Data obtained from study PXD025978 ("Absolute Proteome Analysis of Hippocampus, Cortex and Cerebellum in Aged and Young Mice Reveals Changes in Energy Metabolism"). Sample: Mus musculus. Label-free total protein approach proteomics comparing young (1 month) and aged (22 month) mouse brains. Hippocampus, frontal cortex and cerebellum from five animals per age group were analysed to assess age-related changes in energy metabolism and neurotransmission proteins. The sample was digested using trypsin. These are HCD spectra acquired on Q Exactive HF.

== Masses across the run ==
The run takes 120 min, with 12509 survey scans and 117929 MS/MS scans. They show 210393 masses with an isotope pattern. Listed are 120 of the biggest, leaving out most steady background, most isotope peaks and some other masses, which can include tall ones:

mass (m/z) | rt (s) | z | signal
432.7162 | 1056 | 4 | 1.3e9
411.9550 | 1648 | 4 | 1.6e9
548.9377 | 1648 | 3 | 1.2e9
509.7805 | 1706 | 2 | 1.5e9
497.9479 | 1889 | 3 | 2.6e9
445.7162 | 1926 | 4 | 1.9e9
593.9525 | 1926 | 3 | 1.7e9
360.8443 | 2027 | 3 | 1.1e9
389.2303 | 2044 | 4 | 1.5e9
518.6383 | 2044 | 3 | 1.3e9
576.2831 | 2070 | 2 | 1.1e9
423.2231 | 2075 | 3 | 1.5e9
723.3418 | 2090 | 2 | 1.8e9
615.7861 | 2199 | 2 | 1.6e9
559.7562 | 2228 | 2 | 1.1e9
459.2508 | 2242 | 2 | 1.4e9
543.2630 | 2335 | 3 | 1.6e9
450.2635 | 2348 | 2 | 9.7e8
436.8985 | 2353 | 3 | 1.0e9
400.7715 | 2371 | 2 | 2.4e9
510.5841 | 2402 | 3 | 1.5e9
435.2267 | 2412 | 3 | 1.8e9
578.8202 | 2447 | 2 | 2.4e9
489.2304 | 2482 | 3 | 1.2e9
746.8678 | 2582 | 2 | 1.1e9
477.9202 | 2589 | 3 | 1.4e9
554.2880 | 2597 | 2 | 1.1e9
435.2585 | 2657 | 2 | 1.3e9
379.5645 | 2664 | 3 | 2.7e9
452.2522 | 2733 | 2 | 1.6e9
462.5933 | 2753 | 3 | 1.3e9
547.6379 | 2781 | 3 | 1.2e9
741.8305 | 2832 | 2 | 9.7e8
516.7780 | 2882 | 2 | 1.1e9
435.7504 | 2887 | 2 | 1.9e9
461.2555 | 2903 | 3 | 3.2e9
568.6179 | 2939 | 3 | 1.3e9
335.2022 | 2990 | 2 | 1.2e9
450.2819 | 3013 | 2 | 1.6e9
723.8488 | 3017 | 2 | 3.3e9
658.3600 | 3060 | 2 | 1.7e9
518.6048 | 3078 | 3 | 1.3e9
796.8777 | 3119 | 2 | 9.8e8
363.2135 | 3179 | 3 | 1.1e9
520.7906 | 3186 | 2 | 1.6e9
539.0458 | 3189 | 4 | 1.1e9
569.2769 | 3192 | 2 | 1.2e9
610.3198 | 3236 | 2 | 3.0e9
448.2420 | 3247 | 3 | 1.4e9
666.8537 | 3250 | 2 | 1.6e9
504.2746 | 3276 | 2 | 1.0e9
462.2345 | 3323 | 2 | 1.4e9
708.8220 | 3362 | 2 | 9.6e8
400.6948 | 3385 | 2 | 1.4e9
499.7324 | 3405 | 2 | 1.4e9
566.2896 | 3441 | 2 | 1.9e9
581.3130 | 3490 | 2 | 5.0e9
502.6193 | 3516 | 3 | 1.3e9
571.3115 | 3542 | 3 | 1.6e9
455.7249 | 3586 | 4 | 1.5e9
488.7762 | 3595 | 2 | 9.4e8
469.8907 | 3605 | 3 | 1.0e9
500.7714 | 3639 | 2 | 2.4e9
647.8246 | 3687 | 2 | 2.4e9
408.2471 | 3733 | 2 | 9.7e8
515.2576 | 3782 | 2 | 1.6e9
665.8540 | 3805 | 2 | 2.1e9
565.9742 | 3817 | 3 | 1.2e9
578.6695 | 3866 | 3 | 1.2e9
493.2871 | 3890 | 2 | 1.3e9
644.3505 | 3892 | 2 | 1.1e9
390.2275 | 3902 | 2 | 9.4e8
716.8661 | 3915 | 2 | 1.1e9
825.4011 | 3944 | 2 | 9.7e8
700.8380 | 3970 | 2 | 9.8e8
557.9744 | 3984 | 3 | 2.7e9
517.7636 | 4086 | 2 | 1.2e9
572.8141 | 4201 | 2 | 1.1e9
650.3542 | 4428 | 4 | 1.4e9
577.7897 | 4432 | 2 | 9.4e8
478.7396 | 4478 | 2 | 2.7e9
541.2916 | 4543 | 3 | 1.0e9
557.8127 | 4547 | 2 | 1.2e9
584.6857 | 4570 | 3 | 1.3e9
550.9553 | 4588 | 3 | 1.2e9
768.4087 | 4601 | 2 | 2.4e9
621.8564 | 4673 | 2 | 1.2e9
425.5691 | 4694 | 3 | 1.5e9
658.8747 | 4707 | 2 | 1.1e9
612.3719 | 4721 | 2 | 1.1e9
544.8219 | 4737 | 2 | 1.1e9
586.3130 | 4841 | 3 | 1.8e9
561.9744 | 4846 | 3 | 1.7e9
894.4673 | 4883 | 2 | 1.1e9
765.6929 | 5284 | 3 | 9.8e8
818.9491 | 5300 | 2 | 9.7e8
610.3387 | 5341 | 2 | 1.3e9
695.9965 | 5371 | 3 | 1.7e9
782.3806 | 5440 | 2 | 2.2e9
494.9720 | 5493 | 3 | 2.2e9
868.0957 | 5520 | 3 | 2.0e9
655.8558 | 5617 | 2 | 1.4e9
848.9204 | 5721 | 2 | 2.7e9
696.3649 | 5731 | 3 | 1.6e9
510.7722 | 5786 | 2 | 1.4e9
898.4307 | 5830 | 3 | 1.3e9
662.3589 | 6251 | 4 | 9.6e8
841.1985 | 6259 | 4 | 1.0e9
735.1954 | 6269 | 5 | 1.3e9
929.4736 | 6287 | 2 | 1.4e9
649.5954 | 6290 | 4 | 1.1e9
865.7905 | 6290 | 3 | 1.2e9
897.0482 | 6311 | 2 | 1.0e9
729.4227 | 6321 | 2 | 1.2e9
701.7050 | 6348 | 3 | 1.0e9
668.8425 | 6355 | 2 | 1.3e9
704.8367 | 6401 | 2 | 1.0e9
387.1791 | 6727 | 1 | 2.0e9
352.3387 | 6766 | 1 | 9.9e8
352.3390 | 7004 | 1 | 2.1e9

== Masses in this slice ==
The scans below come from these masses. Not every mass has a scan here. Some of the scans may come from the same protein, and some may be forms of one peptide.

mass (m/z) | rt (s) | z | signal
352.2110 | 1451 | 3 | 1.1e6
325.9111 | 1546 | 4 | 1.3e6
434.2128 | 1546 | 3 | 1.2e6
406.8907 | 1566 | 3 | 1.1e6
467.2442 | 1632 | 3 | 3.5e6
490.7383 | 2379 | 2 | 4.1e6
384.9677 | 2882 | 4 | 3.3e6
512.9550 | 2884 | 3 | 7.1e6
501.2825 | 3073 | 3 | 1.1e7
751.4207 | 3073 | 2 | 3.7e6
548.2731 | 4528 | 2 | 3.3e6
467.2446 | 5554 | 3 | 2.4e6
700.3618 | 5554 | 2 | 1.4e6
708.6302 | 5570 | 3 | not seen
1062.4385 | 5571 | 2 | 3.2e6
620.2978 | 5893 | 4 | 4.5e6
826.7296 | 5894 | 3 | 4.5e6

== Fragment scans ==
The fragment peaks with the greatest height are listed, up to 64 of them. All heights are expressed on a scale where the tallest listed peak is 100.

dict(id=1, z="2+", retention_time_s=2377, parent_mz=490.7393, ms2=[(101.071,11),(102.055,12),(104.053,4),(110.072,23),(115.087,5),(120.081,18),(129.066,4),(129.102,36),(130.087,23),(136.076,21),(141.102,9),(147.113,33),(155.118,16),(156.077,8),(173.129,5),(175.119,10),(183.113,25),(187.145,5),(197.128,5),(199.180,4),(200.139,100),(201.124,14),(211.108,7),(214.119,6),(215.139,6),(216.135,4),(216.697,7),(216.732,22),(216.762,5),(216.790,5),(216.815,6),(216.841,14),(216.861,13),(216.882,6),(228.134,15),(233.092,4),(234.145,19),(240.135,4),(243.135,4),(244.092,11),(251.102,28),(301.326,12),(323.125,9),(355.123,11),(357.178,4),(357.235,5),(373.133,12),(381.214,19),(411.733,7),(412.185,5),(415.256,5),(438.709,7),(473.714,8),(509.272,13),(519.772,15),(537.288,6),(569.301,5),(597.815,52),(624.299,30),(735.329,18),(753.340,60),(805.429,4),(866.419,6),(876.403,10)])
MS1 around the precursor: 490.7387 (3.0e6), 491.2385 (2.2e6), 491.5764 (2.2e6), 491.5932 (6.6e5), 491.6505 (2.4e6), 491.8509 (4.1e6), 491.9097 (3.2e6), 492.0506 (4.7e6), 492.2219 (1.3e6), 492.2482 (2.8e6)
Best match: NLEDQFSK
Match confidence: very strong
Protein: Raftlin (Rftn1, Q6A0D4)
Matched peaks: 147.113 [y1] | 234.145 [y2] | 381.214 [y3] | 509.272 [y4] | 624.299 [y5] | 753.340 [y6] | 866.419 [y7] | 228.134 [b2] | 357.178 [b3] | 129.102 [y1-18] | 130.087 [y1-17] | 216.135 [y2-18] | 735.329 [y6-18] | 211.108 [b2-17] | 200.139 [a2] | 215.139 [int(LE-28)] | 243.135 [int(LE)] | 244.092 [int(DQ)] | 355.123 [int(EDQ-18)] | 373.133 [int(EDQ)] | 101.071 [imm(Q)] | 102.055 [imm(E)] | 120.081 [imm(F)]

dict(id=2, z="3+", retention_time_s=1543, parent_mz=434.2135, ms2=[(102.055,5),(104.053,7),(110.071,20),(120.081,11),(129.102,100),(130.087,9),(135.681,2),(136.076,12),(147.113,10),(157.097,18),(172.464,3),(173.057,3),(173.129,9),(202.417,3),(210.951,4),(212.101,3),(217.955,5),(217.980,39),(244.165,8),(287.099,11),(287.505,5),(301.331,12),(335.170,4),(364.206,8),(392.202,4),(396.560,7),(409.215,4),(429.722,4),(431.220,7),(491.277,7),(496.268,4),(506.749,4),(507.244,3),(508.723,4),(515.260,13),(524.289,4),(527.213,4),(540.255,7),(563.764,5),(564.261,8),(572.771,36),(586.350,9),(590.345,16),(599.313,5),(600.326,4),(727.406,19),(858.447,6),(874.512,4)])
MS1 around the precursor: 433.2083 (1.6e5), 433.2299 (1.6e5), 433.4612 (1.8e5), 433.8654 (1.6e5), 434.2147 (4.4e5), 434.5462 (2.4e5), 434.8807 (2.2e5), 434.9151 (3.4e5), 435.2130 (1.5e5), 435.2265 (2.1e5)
Best match: GVDGNMHVRMGK
Match confidence: very strong
Protein: Kinesin-like protein KIF3A (Kif3a, P28741)
Matched peaks: 147.113 [y1] | 335.170 [y3] | 491.277 [y4] | 590.345 [y5] | 727.406 [y6] | 364.206 [y6(2+)] | 858.447 [y7] | 429.722 [y7(2+)] | 515.260 [y9(2+)] | 572.771 [y10(2+)] | 157.097 [b2] | 130.087 [y1-17] | 506.749 [y9-17(2+)] | 563.764 [y10-18(2+)] | 564.261 [y10-17(2+)] | 540.255 [b10-18(2+)] | 129.102 [a2] | 173.057 [int(DG)] | 287.099 [int(DGN)] | 104.053 [imm(M)] | 110.071 [imm(H)]

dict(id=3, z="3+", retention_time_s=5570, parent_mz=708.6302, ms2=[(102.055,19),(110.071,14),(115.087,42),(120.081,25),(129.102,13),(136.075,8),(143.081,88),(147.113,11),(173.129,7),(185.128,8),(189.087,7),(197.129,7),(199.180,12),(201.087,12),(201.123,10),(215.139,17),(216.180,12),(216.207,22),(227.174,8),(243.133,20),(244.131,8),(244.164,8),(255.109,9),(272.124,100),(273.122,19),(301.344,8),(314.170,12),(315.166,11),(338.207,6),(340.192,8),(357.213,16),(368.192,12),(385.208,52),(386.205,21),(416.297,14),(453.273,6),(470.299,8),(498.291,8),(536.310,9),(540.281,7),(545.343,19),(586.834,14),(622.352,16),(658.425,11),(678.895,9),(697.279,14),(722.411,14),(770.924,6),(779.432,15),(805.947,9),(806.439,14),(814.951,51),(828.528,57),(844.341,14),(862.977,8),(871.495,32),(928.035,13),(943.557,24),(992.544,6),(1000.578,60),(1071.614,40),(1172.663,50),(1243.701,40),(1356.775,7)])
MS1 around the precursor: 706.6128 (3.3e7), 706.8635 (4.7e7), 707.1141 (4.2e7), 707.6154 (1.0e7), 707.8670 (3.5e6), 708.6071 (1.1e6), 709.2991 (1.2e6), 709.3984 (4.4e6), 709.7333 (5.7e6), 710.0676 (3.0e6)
Best match: SGEEDFESLASQFSDCSSAK
Match confidence: weak
Protein: Peptidyl-prolyl cis-trans isomerase NIMA-interacting 1 (Pin1, Q9QUR7), if the peptide is right
Matched peaks: 147.113 [y1] | 697.279 [y7] | 844.341 [y8] | 129.102 [y1-18] | 201.123 [y2-17] | 102.055 [imm(E)] | 120.081 [imm(F)]
Looks chimeric with: AAELIANSLATAGDGLIELRK (3+, m/z 709.40): 143.081 [b2] | 272.124 [b3] | 385.208 [b4] | 416.297 [y3] | 498.291 [b5] | 545.343 [y4] | 658.425 [y5] | 828.528 [y7] | 943.557 [y8] | 1000.578 [y9] | 1071.614 [y10] | 1172.663 [y11] | 1243.701 [y12]

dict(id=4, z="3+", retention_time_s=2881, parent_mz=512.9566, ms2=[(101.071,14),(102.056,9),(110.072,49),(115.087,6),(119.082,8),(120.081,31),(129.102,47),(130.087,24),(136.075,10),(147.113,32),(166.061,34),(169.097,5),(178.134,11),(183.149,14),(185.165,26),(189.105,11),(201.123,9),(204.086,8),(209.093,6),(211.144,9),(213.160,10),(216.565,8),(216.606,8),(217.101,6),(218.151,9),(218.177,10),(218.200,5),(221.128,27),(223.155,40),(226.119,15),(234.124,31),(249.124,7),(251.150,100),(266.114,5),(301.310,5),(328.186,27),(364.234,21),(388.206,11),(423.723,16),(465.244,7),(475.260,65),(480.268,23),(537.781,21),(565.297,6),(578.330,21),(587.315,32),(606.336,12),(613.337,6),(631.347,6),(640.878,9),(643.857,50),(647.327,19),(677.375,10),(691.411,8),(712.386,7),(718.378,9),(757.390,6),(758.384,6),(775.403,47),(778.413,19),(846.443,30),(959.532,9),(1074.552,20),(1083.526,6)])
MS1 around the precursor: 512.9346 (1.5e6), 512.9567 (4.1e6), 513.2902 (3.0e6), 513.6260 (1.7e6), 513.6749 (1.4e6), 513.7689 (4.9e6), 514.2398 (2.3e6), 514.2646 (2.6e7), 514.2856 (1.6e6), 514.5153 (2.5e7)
Best match: LHLVDLAGSERQAK
Match confidence: very strong
Protein: Kinesin-like protein KIF3A (Kif3a, P28741)
Matched peaks: 147.113 [y1] | 218.151 [y2] | 631.347 [y5] | 718.378 [y6] | 775.403 [y7] | 388.206 [y7(2+)] | 846.443 [y8] | 423.723 [y8(2+)] | 959.532 [y9] | 480.268 [y9(2+)] | 1074.552 [y10] | 537.781 [y10(2+)] | 587.315 [y11(2+)] | 643.857 [y12(2+)] | 712.386 [y13(2+)] | 475.260 [y13(3+)] | 251.150 [b2] | 364.234 [b3] | 578.330 [b5] | 691.411 [b6] | 129.102 [y1-18] | 130.087 [y1-17] | 201.123 [y2-17] | 613.337 [y5-18] | 757.390 [y7-18] | 758.384 [y7-17] | 223.155 [a2] | 185.165 [int(LV-28)] | 213.160 [int(LV)] | 328.186 [int(LVD)] | 465.244 [int(HLVD)] | 101.071 [imm(Q)] | 102.056 [imm(E)] | 110.072 [imm(H)]

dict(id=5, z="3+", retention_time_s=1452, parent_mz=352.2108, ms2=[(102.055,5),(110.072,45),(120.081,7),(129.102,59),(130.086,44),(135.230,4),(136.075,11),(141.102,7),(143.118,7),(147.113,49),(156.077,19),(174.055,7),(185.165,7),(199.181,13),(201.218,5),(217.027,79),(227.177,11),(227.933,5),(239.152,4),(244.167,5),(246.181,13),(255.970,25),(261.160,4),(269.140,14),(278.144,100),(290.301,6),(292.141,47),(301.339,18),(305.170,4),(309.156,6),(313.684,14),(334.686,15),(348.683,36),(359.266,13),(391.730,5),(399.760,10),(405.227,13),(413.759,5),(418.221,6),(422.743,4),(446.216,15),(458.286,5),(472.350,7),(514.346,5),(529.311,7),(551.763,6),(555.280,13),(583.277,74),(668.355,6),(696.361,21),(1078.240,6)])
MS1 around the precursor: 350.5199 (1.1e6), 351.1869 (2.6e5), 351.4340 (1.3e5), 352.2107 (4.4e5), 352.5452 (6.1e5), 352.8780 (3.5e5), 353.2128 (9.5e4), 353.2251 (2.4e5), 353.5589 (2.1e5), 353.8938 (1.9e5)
Best match: VRCSHLLVK
Match confidence: very strong
Protein: Peptidyl-prolyl cis-trans isomerase NIMA-interacting 1 (Pin1, Q9QUR7)
Matched peaks: 147.113 [y1] | 246.181 [y2] | 359.266 [y3] | 472.350 [y4] | 446.216 [b4] | 583.277 [b5] | 292.141 [b5(2+)] | 696.361 [b6] | 348.683 [b6(2+)] | 405.227 [b7(2+)] | 129.102 [y1-18] | 130.086 [y1-17] | 239.152 [b2-17] | 120.081 [b2-17(2+)] | 418.221 [a4] | 555.280 [a5] | 199.181 [int(LL-28)] | 227.177 [int(LL)] | 110.072 [imm(H)]

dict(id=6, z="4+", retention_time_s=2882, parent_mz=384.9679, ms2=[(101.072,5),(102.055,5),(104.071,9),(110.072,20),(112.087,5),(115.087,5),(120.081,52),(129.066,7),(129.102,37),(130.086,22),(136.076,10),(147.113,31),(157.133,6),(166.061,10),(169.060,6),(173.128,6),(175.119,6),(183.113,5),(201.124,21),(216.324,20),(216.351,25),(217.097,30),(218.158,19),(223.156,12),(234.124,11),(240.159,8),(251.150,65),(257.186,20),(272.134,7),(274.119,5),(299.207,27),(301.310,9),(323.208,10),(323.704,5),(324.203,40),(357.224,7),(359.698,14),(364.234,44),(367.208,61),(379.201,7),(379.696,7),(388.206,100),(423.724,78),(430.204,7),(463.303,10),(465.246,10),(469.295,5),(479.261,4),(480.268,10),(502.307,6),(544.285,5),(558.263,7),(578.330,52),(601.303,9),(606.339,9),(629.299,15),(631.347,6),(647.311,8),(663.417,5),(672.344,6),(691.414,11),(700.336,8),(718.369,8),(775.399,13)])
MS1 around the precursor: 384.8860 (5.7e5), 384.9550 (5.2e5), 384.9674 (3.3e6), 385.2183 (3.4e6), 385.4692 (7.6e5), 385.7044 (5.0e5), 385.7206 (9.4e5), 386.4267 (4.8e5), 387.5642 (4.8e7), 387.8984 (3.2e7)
The same neutral mass as scan 4, at another charge and at about the same time. Recurring here: that scan's b5, b6, y1, y5, y7, y7(2+), y8(2+) and y9(2+).
Best match: LHLVDLAGSERQAK
Match confidence: very strong
Protein: Kinesin-like protein KIF3A (Kif3a, P28741)
Matched peaks: 147.113 [y1] | 502.307 [y4] | 631.347 [y5] | 359.698 [y6(2+)] | 775.399 [y7] | 388.206 [y7(2+)] | 423.724 [y8(2+)] | 480.268 [y9(2+)] | 251.150 [b2] | 364.234 [b3] | 463.303 [b4] | 578.330 [b5] | 691.414 [b6] | 129.102 [y1-18] | 130.086 [y1-17] | 201.124 [y2-17] | 379.201 [y7-18(2+)] | 379.696 [y7-17(2+)] | 223.156 [a2] | 663.417 [a6] | 129.066 [int(AG)] | 430.204 [int(GSER)] | 465.246 [int(HLVD)] | 101.072 [imm(Q)] | 102.055 [imm(E)] | 110.072 [imm(H)] | 112.087 [imm(R-17)]

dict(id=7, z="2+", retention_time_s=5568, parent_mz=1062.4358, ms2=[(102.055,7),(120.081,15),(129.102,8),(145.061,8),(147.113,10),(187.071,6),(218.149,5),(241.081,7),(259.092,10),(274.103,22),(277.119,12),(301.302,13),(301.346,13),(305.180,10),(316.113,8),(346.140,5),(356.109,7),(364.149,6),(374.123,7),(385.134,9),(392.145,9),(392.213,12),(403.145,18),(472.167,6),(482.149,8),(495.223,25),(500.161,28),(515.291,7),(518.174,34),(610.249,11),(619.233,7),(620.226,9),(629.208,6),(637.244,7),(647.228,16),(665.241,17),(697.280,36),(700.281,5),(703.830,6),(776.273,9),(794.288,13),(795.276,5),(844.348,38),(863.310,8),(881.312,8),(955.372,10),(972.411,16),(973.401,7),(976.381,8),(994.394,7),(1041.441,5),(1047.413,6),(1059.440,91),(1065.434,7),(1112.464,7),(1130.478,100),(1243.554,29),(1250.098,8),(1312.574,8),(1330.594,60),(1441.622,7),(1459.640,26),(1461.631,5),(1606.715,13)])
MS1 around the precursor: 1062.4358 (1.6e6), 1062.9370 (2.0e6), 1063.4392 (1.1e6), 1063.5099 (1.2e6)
Best match: SGEEDFESLASQFSDCSSAK
Match confidence: very strong
Protein: Peptidyl-prolyl cis-trans isomerase NIMA-interacting 1 (Pin1, Q9QUR7)
Matched peaks: 147.113 [y1] | 218.149 [y2] | 305.180 [y3] | 392.213 [y4] | 495.223 [y5] | 610.249 [y6] | 697.280 [y7] | 844.348 [y8] | 972.411 [y9] | 1059.440 [y10] | 1130.478 [y11] | 1243.554 [y12] | 1330.594 [y13] | 1459.640 [y14] | 1606.715 [y15] | 145.061 [b2] | 274.103 [b3] | 403.145 [b4] | 518.174 [b5] | 665.241 [b6] | 794.288 [b7] | 881.312 [b8] | 994.394 [b9] | 1065.434 [b10] | 129.102 [y1-18] | 955.372 [y9-17] | 1041.441 [y10-18] | 1112.464 [y11-18] | 1312.574 [y13-18] | 1441.622 [y14-18] | 385.134 [b4-18] | 500.161 [b5-18] | 647.228 [b6-18] | 776.273 [b7-18] | 863.310 [b8-18] | 976.381 [b9-18] | 1047.413 [b10-18] | 637.244 [a6] | 187.071 [int(GE)] | 241.081 [int(EE-18)] | 259.092 [int(EE)] | 277.119 [int(FE)] | 316.113 [int(GEE)] | 346.140 [int(FES-18)] | 364.149 [int(FES)] | 392.145 [int(EDF)] | 102.055 [imm(E)] | 120.081 [imm(F)]

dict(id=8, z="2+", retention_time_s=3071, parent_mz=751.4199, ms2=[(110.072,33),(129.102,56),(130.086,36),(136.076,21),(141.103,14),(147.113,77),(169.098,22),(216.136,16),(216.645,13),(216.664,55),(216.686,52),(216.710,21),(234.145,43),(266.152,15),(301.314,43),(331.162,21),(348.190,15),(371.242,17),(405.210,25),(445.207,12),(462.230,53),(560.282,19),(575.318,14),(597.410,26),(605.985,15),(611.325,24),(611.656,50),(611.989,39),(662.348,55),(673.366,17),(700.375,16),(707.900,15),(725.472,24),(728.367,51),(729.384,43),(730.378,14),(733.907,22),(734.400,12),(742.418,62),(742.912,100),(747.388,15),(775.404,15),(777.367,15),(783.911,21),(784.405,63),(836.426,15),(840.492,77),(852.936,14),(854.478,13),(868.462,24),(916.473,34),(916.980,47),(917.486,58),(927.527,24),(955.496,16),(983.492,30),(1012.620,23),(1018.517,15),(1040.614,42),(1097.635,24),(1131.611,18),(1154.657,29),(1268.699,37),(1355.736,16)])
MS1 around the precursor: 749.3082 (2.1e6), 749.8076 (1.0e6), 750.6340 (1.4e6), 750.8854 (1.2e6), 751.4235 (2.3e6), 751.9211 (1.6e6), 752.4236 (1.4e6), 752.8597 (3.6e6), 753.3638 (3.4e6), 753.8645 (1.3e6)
Best match: LTRLLQDSLGGNSK
Match confidence: very strong
Protein: Kinesin-like protein KIF3A (Kif3a, P28741)
Matched peaks: 147.113 [y1] | 234.145 [y2] | 348.190 [y3] | 405.210 [y4] | 462.230 [y5] | 575.318 [y6] | 662.348 [y7] | 777.367 [y8] | 1018.517 [y10] | 1131.611 [y11] | 371.242 [b3] | 597.410 [b5] | 725.472 [b6] | 840.492 [b7] | 927.527 [b8] | 1040.614 [b9] | 1097.635 [b10] | 1154.657 [b11] | 1268.699 [b12] | 1355.736 [b13] | 129.102 [y1-18] | 130.086 [y1-17] | 216.136 [y2-18] | 331.162 [y3-17] | 445.207 [y5-17] | 1012.620 [a9] | 742.418 [prec-18(2+)] | 742.912 [prec-17(2+)]

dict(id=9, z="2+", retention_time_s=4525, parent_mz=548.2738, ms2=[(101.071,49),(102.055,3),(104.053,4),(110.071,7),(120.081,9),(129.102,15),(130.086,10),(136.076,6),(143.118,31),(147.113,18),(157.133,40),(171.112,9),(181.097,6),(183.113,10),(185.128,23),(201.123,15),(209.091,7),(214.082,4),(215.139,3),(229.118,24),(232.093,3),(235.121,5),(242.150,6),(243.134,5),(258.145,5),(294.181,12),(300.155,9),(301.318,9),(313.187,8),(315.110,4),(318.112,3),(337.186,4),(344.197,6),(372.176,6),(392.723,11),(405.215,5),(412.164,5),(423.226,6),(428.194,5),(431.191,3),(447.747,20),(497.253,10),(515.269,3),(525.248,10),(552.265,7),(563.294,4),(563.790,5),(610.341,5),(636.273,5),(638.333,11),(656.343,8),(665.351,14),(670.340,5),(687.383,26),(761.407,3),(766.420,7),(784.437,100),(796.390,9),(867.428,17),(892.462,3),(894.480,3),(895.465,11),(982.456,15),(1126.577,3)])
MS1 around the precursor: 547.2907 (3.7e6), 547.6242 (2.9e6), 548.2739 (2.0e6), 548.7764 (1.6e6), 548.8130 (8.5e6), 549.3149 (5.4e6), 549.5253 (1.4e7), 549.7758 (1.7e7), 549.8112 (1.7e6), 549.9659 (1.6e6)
Best match: LDAMLEEFK
Match confidence: very strong
Protein: Metal transporter CNNM2 (Cnnm2, Q3TWN3) (or a close relative)
Matched peaks: 147.113 [y1] | 294.181 [y2] | 423.226 [y3] | 552.265 [y4] | 665.351 [y5] | 796.390 [y6] | 867.428 [y7] | 982.456 [y8] | 229.118 [b2] | 300.155 [b3] | 431.191 [b4] | 129.102 [y1-18] | 130.086 [y1-17] | 405.215 [y3-18] | 201.123 [a2] | 318.112 [int(DAM)] | 372.176 [int(LEE)] | 102.055 [imm(E)] | 104.053 [imm(M)] | 120.081 [imm(F)]

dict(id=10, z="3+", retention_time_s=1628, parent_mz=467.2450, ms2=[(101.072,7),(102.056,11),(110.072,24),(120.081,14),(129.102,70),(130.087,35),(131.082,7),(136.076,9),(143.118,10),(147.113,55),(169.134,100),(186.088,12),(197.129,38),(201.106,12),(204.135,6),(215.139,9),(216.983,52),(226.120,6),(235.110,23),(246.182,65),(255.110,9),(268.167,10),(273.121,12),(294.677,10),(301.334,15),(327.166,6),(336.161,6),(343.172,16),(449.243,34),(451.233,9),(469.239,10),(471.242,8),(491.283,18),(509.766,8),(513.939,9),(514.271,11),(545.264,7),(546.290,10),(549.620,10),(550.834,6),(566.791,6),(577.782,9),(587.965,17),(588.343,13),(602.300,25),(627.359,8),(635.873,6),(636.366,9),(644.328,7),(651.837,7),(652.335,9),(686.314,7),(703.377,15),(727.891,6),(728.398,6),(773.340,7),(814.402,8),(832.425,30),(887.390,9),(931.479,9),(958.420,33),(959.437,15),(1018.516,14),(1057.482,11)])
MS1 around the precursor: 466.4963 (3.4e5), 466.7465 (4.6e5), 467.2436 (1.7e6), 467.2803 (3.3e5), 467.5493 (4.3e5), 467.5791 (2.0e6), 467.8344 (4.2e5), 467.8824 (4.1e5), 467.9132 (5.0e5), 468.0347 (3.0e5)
Best match: PVANSVEDARDVK
Match confidence: very strong
Protein: Raftlin (Rftn1, Q6A0D4)
Matched peaks: 147.113 [y1] | 246.182 [y2] | 588.343 [y5] | 294.677 [y5(2+)] | 703.377 [y6] | 832.425 [y7] | 931.479 [y8] | 1018.516 [y9] | 509.766 [y9(2+)] | 566.791 [y10(2+)] | 602.300 [y11(2+)] | 651.837 [y12(2+)] | 197.129 [b2] | 268.167 [b3] | 469.239 [b5] | 577.782 [b11(2+)] | 129.102 [y1-18] | 130.087 [y1-17] | 814.402 [y7-18] | 451.233 [b5-18] | 169.134 [a2] | 186.088 [int(AN)] | 255.110 [int(ANS-18)] | 273.121 [int(ANS)] | 343.172 [int(DAR)] | 102.056 [imm(E)] | 652.335 [y12(2+)+i]

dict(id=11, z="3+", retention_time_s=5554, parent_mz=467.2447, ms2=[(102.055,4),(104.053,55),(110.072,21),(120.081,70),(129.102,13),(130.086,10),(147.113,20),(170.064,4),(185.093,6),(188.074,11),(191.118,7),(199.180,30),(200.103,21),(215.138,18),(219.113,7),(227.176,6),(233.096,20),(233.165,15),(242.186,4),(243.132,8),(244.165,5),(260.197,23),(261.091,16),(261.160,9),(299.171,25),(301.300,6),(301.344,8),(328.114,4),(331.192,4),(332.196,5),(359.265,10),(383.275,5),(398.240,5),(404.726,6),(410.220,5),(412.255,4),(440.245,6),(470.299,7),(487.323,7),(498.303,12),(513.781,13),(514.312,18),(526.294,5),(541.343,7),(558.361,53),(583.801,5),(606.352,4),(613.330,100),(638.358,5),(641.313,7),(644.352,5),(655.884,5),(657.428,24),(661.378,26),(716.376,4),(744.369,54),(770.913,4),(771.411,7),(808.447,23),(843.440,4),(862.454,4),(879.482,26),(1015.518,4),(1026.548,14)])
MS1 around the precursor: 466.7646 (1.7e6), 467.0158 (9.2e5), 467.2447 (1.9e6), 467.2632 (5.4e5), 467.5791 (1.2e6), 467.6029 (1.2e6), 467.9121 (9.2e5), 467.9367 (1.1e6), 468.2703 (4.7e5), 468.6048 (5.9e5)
Best match: MEIFAFFNRPK
Match confidence: very strong
Protein: Raftlin (Rftn1, Q6A0D4)
Matched peaks: 147.113 [y1] | 244.165 [y2] | 514.312 [y4] | 661.378 [y5] | 331.192 [y5(2+)] | 808.447 [y6] | 404.726 [y6(2+)] | 879.482 [y7] | 440.245 [y7(2+)] | 1026.548 [y8] | 513.781 [y8(2+)] | 261.091 [b2] | 129.102 [y1-18] | 130.086 [y1-17] | 644.352 [y5-17] | 862.454 [y7-17] | 233.096 [a2] | 332.196 [int(IFA)] | 102.055 [imm(E)] | 104.053 [imm(M)] | 120.081 [imm(F)]

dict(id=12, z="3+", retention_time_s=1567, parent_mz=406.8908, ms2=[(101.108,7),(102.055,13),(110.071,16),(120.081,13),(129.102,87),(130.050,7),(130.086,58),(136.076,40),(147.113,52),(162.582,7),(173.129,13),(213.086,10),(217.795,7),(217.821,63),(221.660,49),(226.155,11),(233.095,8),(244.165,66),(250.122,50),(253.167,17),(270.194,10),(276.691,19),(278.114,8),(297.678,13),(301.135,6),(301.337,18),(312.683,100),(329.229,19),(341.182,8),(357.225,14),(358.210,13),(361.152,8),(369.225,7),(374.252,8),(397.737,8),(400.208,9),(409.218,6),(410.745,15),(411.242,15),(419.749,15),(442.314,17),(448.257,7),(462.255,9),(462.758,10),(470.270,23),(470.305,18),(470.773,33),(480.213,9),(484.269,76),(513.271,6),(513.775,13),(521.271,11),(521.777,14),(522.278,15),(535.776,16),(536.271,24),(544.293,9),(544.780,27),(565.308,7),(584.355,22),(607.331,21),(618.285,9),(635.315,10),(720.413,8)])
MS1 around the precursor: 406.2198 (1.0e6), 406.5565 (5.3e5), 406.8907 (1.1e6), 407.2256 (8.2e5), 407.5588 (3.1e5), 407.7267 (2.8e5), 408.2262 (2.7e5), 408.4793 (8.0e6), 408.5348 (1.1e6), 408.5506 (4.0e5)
Best match: LRSINNYNPK
Match confidence: very strong
Protein: YTH domain-containing family protein 2 (Ythdf2, Q91YT7)
Matched peaks: 147.113 [y1] | 244.165 [y2] | 358.210 [y3] | 521.271 [y4] | 635.315 [y5] | 270.194 [b2] | 357.225 [b3] | 470.305 [b4] | 584.355 [b5] | 129.102 [y1-18] | 130.086 [y1-17] | 226.155 [y2-18] | 341.182 [y3-17] | 618.285 [y5-17] | 544.293 [y9-18(2+)] | 544.780 [y9-17(2+)] | 253.167 [b2-17] | 329.229 [a3] | 442.314 [a4] | 101.108 [imm(K)] | 136.076 [imm(Y)]

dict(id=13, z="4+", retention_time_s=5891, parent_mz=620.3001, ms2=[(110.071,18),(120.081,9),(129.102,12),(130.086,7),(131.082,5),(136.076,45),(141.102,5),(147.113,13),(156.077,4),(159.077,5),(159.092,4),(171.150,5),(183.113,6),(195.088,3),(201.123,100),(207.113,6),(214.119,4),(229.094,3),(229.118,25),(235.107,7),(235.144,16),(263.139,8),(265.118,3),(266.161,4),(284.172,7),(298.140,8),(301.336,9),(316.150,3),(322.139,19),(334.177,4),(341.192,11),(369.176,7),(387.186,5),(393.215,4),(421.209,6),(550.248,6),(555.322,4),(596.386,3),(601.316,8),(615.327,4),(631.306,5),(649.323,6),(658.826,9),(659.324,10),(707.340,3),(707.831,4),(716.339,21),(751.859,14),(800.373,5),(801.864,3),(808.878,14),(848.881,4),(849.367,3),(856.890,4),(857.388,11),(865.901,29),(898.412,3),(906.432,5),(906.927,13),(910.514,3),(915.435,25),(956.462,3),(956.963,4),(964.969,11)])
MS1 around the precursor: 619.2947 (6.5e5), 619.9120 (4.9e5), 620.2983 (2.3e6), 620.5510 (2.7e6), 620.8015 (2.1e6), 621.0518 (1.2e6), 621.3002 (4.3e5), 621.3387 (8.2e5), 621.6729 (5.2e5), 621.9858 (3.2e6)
Best match: DLSAYVVNNADDMDRIMTLGHK
Match confidence: very strong
Protein: Kinesin-like protein KIF3A (Kif3a, P28741)
Matched peaks: 147.113 [y1] | 284.172 [y2] | 341.192 [y3] | 555.322 [y5] | 601.316 [y10(2+)] | 658.826 [y11(2+)] | 716.339 [y12(2+)] | 751.859 [y13(2+)] | 808.878 [y14(2+)] | 865.901 [y15(2+)] | 915.435 [y16(2+)] | 964.969 [y17(2+)] | 229.118 [b2] | 316.150 [b3] | 387.186 [b4] | 550.248 [b5] | 649.323 [b6] | 129.102 [y1-18] | 130.086 [y1-17] | 266.161 [y2-18] | 707.340 [y12-18(2+)] | 707.831 [y12-17(2+)] | 800.373 [y14-17(2+)] | 856.890 [y15-18(2+)] | 857.388 [y15-17(2+)] | 906.432 [y16-18(2+)] | 906.927 [y16-17(2+)] | 956.462 [y17-17(2+)] | 298.140 [b3-18] | 369.176 [b4-18] | 631.306 [b6-18] | 201.123 [a2] | 131.082 [int(SA-28)] | 159.077 [int(SA)] | 195.088 [int(GH)] | 207.113 [int(AY-28)] | 214.119 [int(VN)] | 229.094 [int(NN)] | 235.107 [int(AY)] | 235.144 [int(YV-28)] | 263.139 [int(YV)] | 322.139 [int(SAY)] | 334.177 [int(AYV)] | 421.209 [int(SAYV)] | 110.071 [imm(H)] | 136.076 [imm(Y)] | 659.324 [y11(2+)+i] | 956.963 [y17-17(2+)+i]

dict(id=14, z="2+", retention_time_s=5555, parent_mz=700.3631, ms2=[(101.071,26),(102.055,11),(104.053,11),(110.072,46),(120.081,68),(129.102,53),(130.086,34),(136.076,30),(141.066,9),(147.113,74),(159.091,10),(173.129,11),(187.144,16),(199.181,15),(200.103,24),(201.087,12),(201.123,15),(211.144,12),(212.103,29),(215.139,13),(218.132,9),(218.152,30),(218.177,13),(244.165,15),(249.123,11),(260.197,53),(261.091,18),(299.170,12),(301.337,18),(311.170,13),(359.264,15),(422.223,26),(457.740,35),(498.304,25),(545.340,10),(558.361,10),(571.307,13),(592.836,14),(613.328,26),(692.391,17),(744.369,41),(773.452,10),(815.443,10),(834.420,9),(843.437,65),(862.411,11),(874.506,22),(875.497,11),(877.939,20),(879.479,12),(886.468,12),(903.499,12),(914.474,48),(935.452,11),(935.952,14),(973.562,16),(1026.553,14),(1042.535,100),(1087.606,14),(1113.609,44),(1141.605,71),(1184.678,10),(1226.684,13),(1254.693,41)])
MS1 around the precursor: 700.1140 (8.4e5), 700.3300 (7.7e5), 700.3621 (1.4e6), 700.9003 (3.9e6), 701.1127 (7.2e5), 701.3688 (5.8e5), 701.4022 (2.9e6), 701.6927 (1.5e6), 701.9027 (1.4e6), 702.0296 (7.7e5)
The same neutral mass as scan 11, in a different charge state and at about the same time. The peaks in common include that scan's b2, y1, y2, y7 and y8.
Best match: MEIFAFFNRPK
Match confidence: moderate
Protein: Raftlin (Rftn1, Q6A0D4), if the peptide is right
Matched peaks: 147.113 [y1] | 244.165 [y2] | 879.479 [y7] | 1026.553 [y8] | 261.091 [b2] | 129.102 [y1-18] | 130.086 [y1-17] | 102.055 [imm(E)] | 104.053 [imm(M)] | 120.081 [imm(F)]

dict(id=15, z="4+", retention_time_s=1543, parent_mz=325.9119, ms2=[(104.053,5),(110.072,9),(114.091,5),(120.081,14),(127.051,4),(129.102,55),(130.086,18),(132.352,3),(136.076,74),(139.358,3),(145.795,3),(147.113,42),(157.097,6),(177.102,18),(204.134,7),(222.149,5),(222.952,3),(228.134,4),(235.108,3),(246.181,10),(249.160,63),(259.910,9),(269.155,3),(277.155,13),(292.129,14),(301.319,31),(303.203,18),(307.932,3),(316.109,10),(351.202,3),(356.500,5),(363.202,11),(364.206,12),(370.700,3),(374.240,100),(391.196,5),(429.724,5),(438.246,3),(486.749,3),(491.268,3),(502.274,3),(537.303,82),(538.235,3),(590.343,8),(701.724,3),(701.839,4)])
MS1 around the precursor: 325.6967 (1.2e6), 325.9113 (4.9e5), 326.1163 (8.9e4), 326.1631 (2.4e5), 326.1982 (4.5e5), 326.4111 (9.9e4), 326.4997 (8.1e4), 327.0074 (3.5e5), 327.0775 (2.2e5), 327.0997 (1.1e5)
The same neutral mass as scan 2, at another charge and at about the same time. Recurring here: scan 2's b2, y1, y4, y5, y6(2+) and y7(2+).
Best match: GVDGNMHVRMGK
Match confidence: very strong
Protein: Kinesin-like protein KIF3A (Kif3a, P28741)
Matched peaks: 147.113 [y1] | 204.134 [y2] | 491.268 [y4] | 590.343 [y5] | 364.206 [y6(2+)] | 429.724 [y7(2+)] | 486.749 [y8(2+)] | 157.097 [b2] | 130.086 [y1-17] | 129.102 [a2] | 104.053 [imm(M)] | 110.072 [imm(H)]

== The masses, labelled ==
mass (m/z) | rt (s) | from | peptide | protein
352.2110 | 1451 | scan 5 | VRCSHLLVK | Pin1
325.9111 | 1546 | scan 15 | GVDGNMHVRMGK | Kif3a
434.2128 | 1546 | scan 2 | GVDGNMHVRMGK | Kif3a
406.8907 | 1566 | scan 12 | LRSINNYNPK | Ythdf2
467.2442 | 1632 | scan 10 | PVANSVEDARDVK | Rftn1
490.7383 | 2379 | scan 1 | NLEDQFSK | Rftn1
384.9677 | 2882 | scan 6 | LHLVDLAGSERQAK | Kif3a
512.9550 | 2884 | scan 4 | LHLVDLAGSERQAK | Kif3a
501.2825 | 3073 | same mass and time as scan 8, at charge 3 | LTRLLQDSLGGNSK | Kif3a
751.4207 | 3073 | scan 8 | LTRLLQDSLGGNSK | Kif3a
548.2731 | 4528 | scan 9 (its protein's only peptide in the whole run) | LDAMLEEFK | Cnnm2 (or a close relative) (rests on one peptide)
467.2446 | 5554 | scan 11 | MEIFAFFNRPK | Rftn1
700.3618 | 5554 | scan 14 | MEIFAFFNRPK (uncertain) | Rftn1, if the peptide is right
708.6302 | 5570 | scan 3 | SGEEDFESLASQFSDCSSAK (uncertain) | Pin1, if the peptide is right
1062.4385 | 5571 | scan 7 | SGEEDFESLASQFSDCSSAK | Pin1
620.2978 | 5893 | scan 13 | DLSAYVVNNADDMDRIMTLGHK | Kif3a
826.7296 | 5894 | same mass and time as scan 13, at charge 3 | DLSAYVVNNADDMDRIMTLGHK | Kif3a

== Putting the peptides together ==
- Scans 1, 10 and 11: 3 peptides of Raftlin (Rftn1, Q6A0D4). These scans cover residues 179-191, 279-289 and 482-489 of its 554 residues. Scan 14 may belong here too.
- Scans 2, 4, 6, 8, 13 and 15: 4 peptides of Kinesin-like protein KIF3A (Kif3a, P28741). These scans cover residues 183-204, 234-259 and 302-315 of its 701 residues.
- Scans 5 and 7: 2 peptides of Peptidyl-prolyl cis-trans isomerase NIMA-interacting 1 (Pin1, Q9QUR7). These scans cover residues 57-65 and 100-119 of its 165 residues. Scan 3 may belong here too.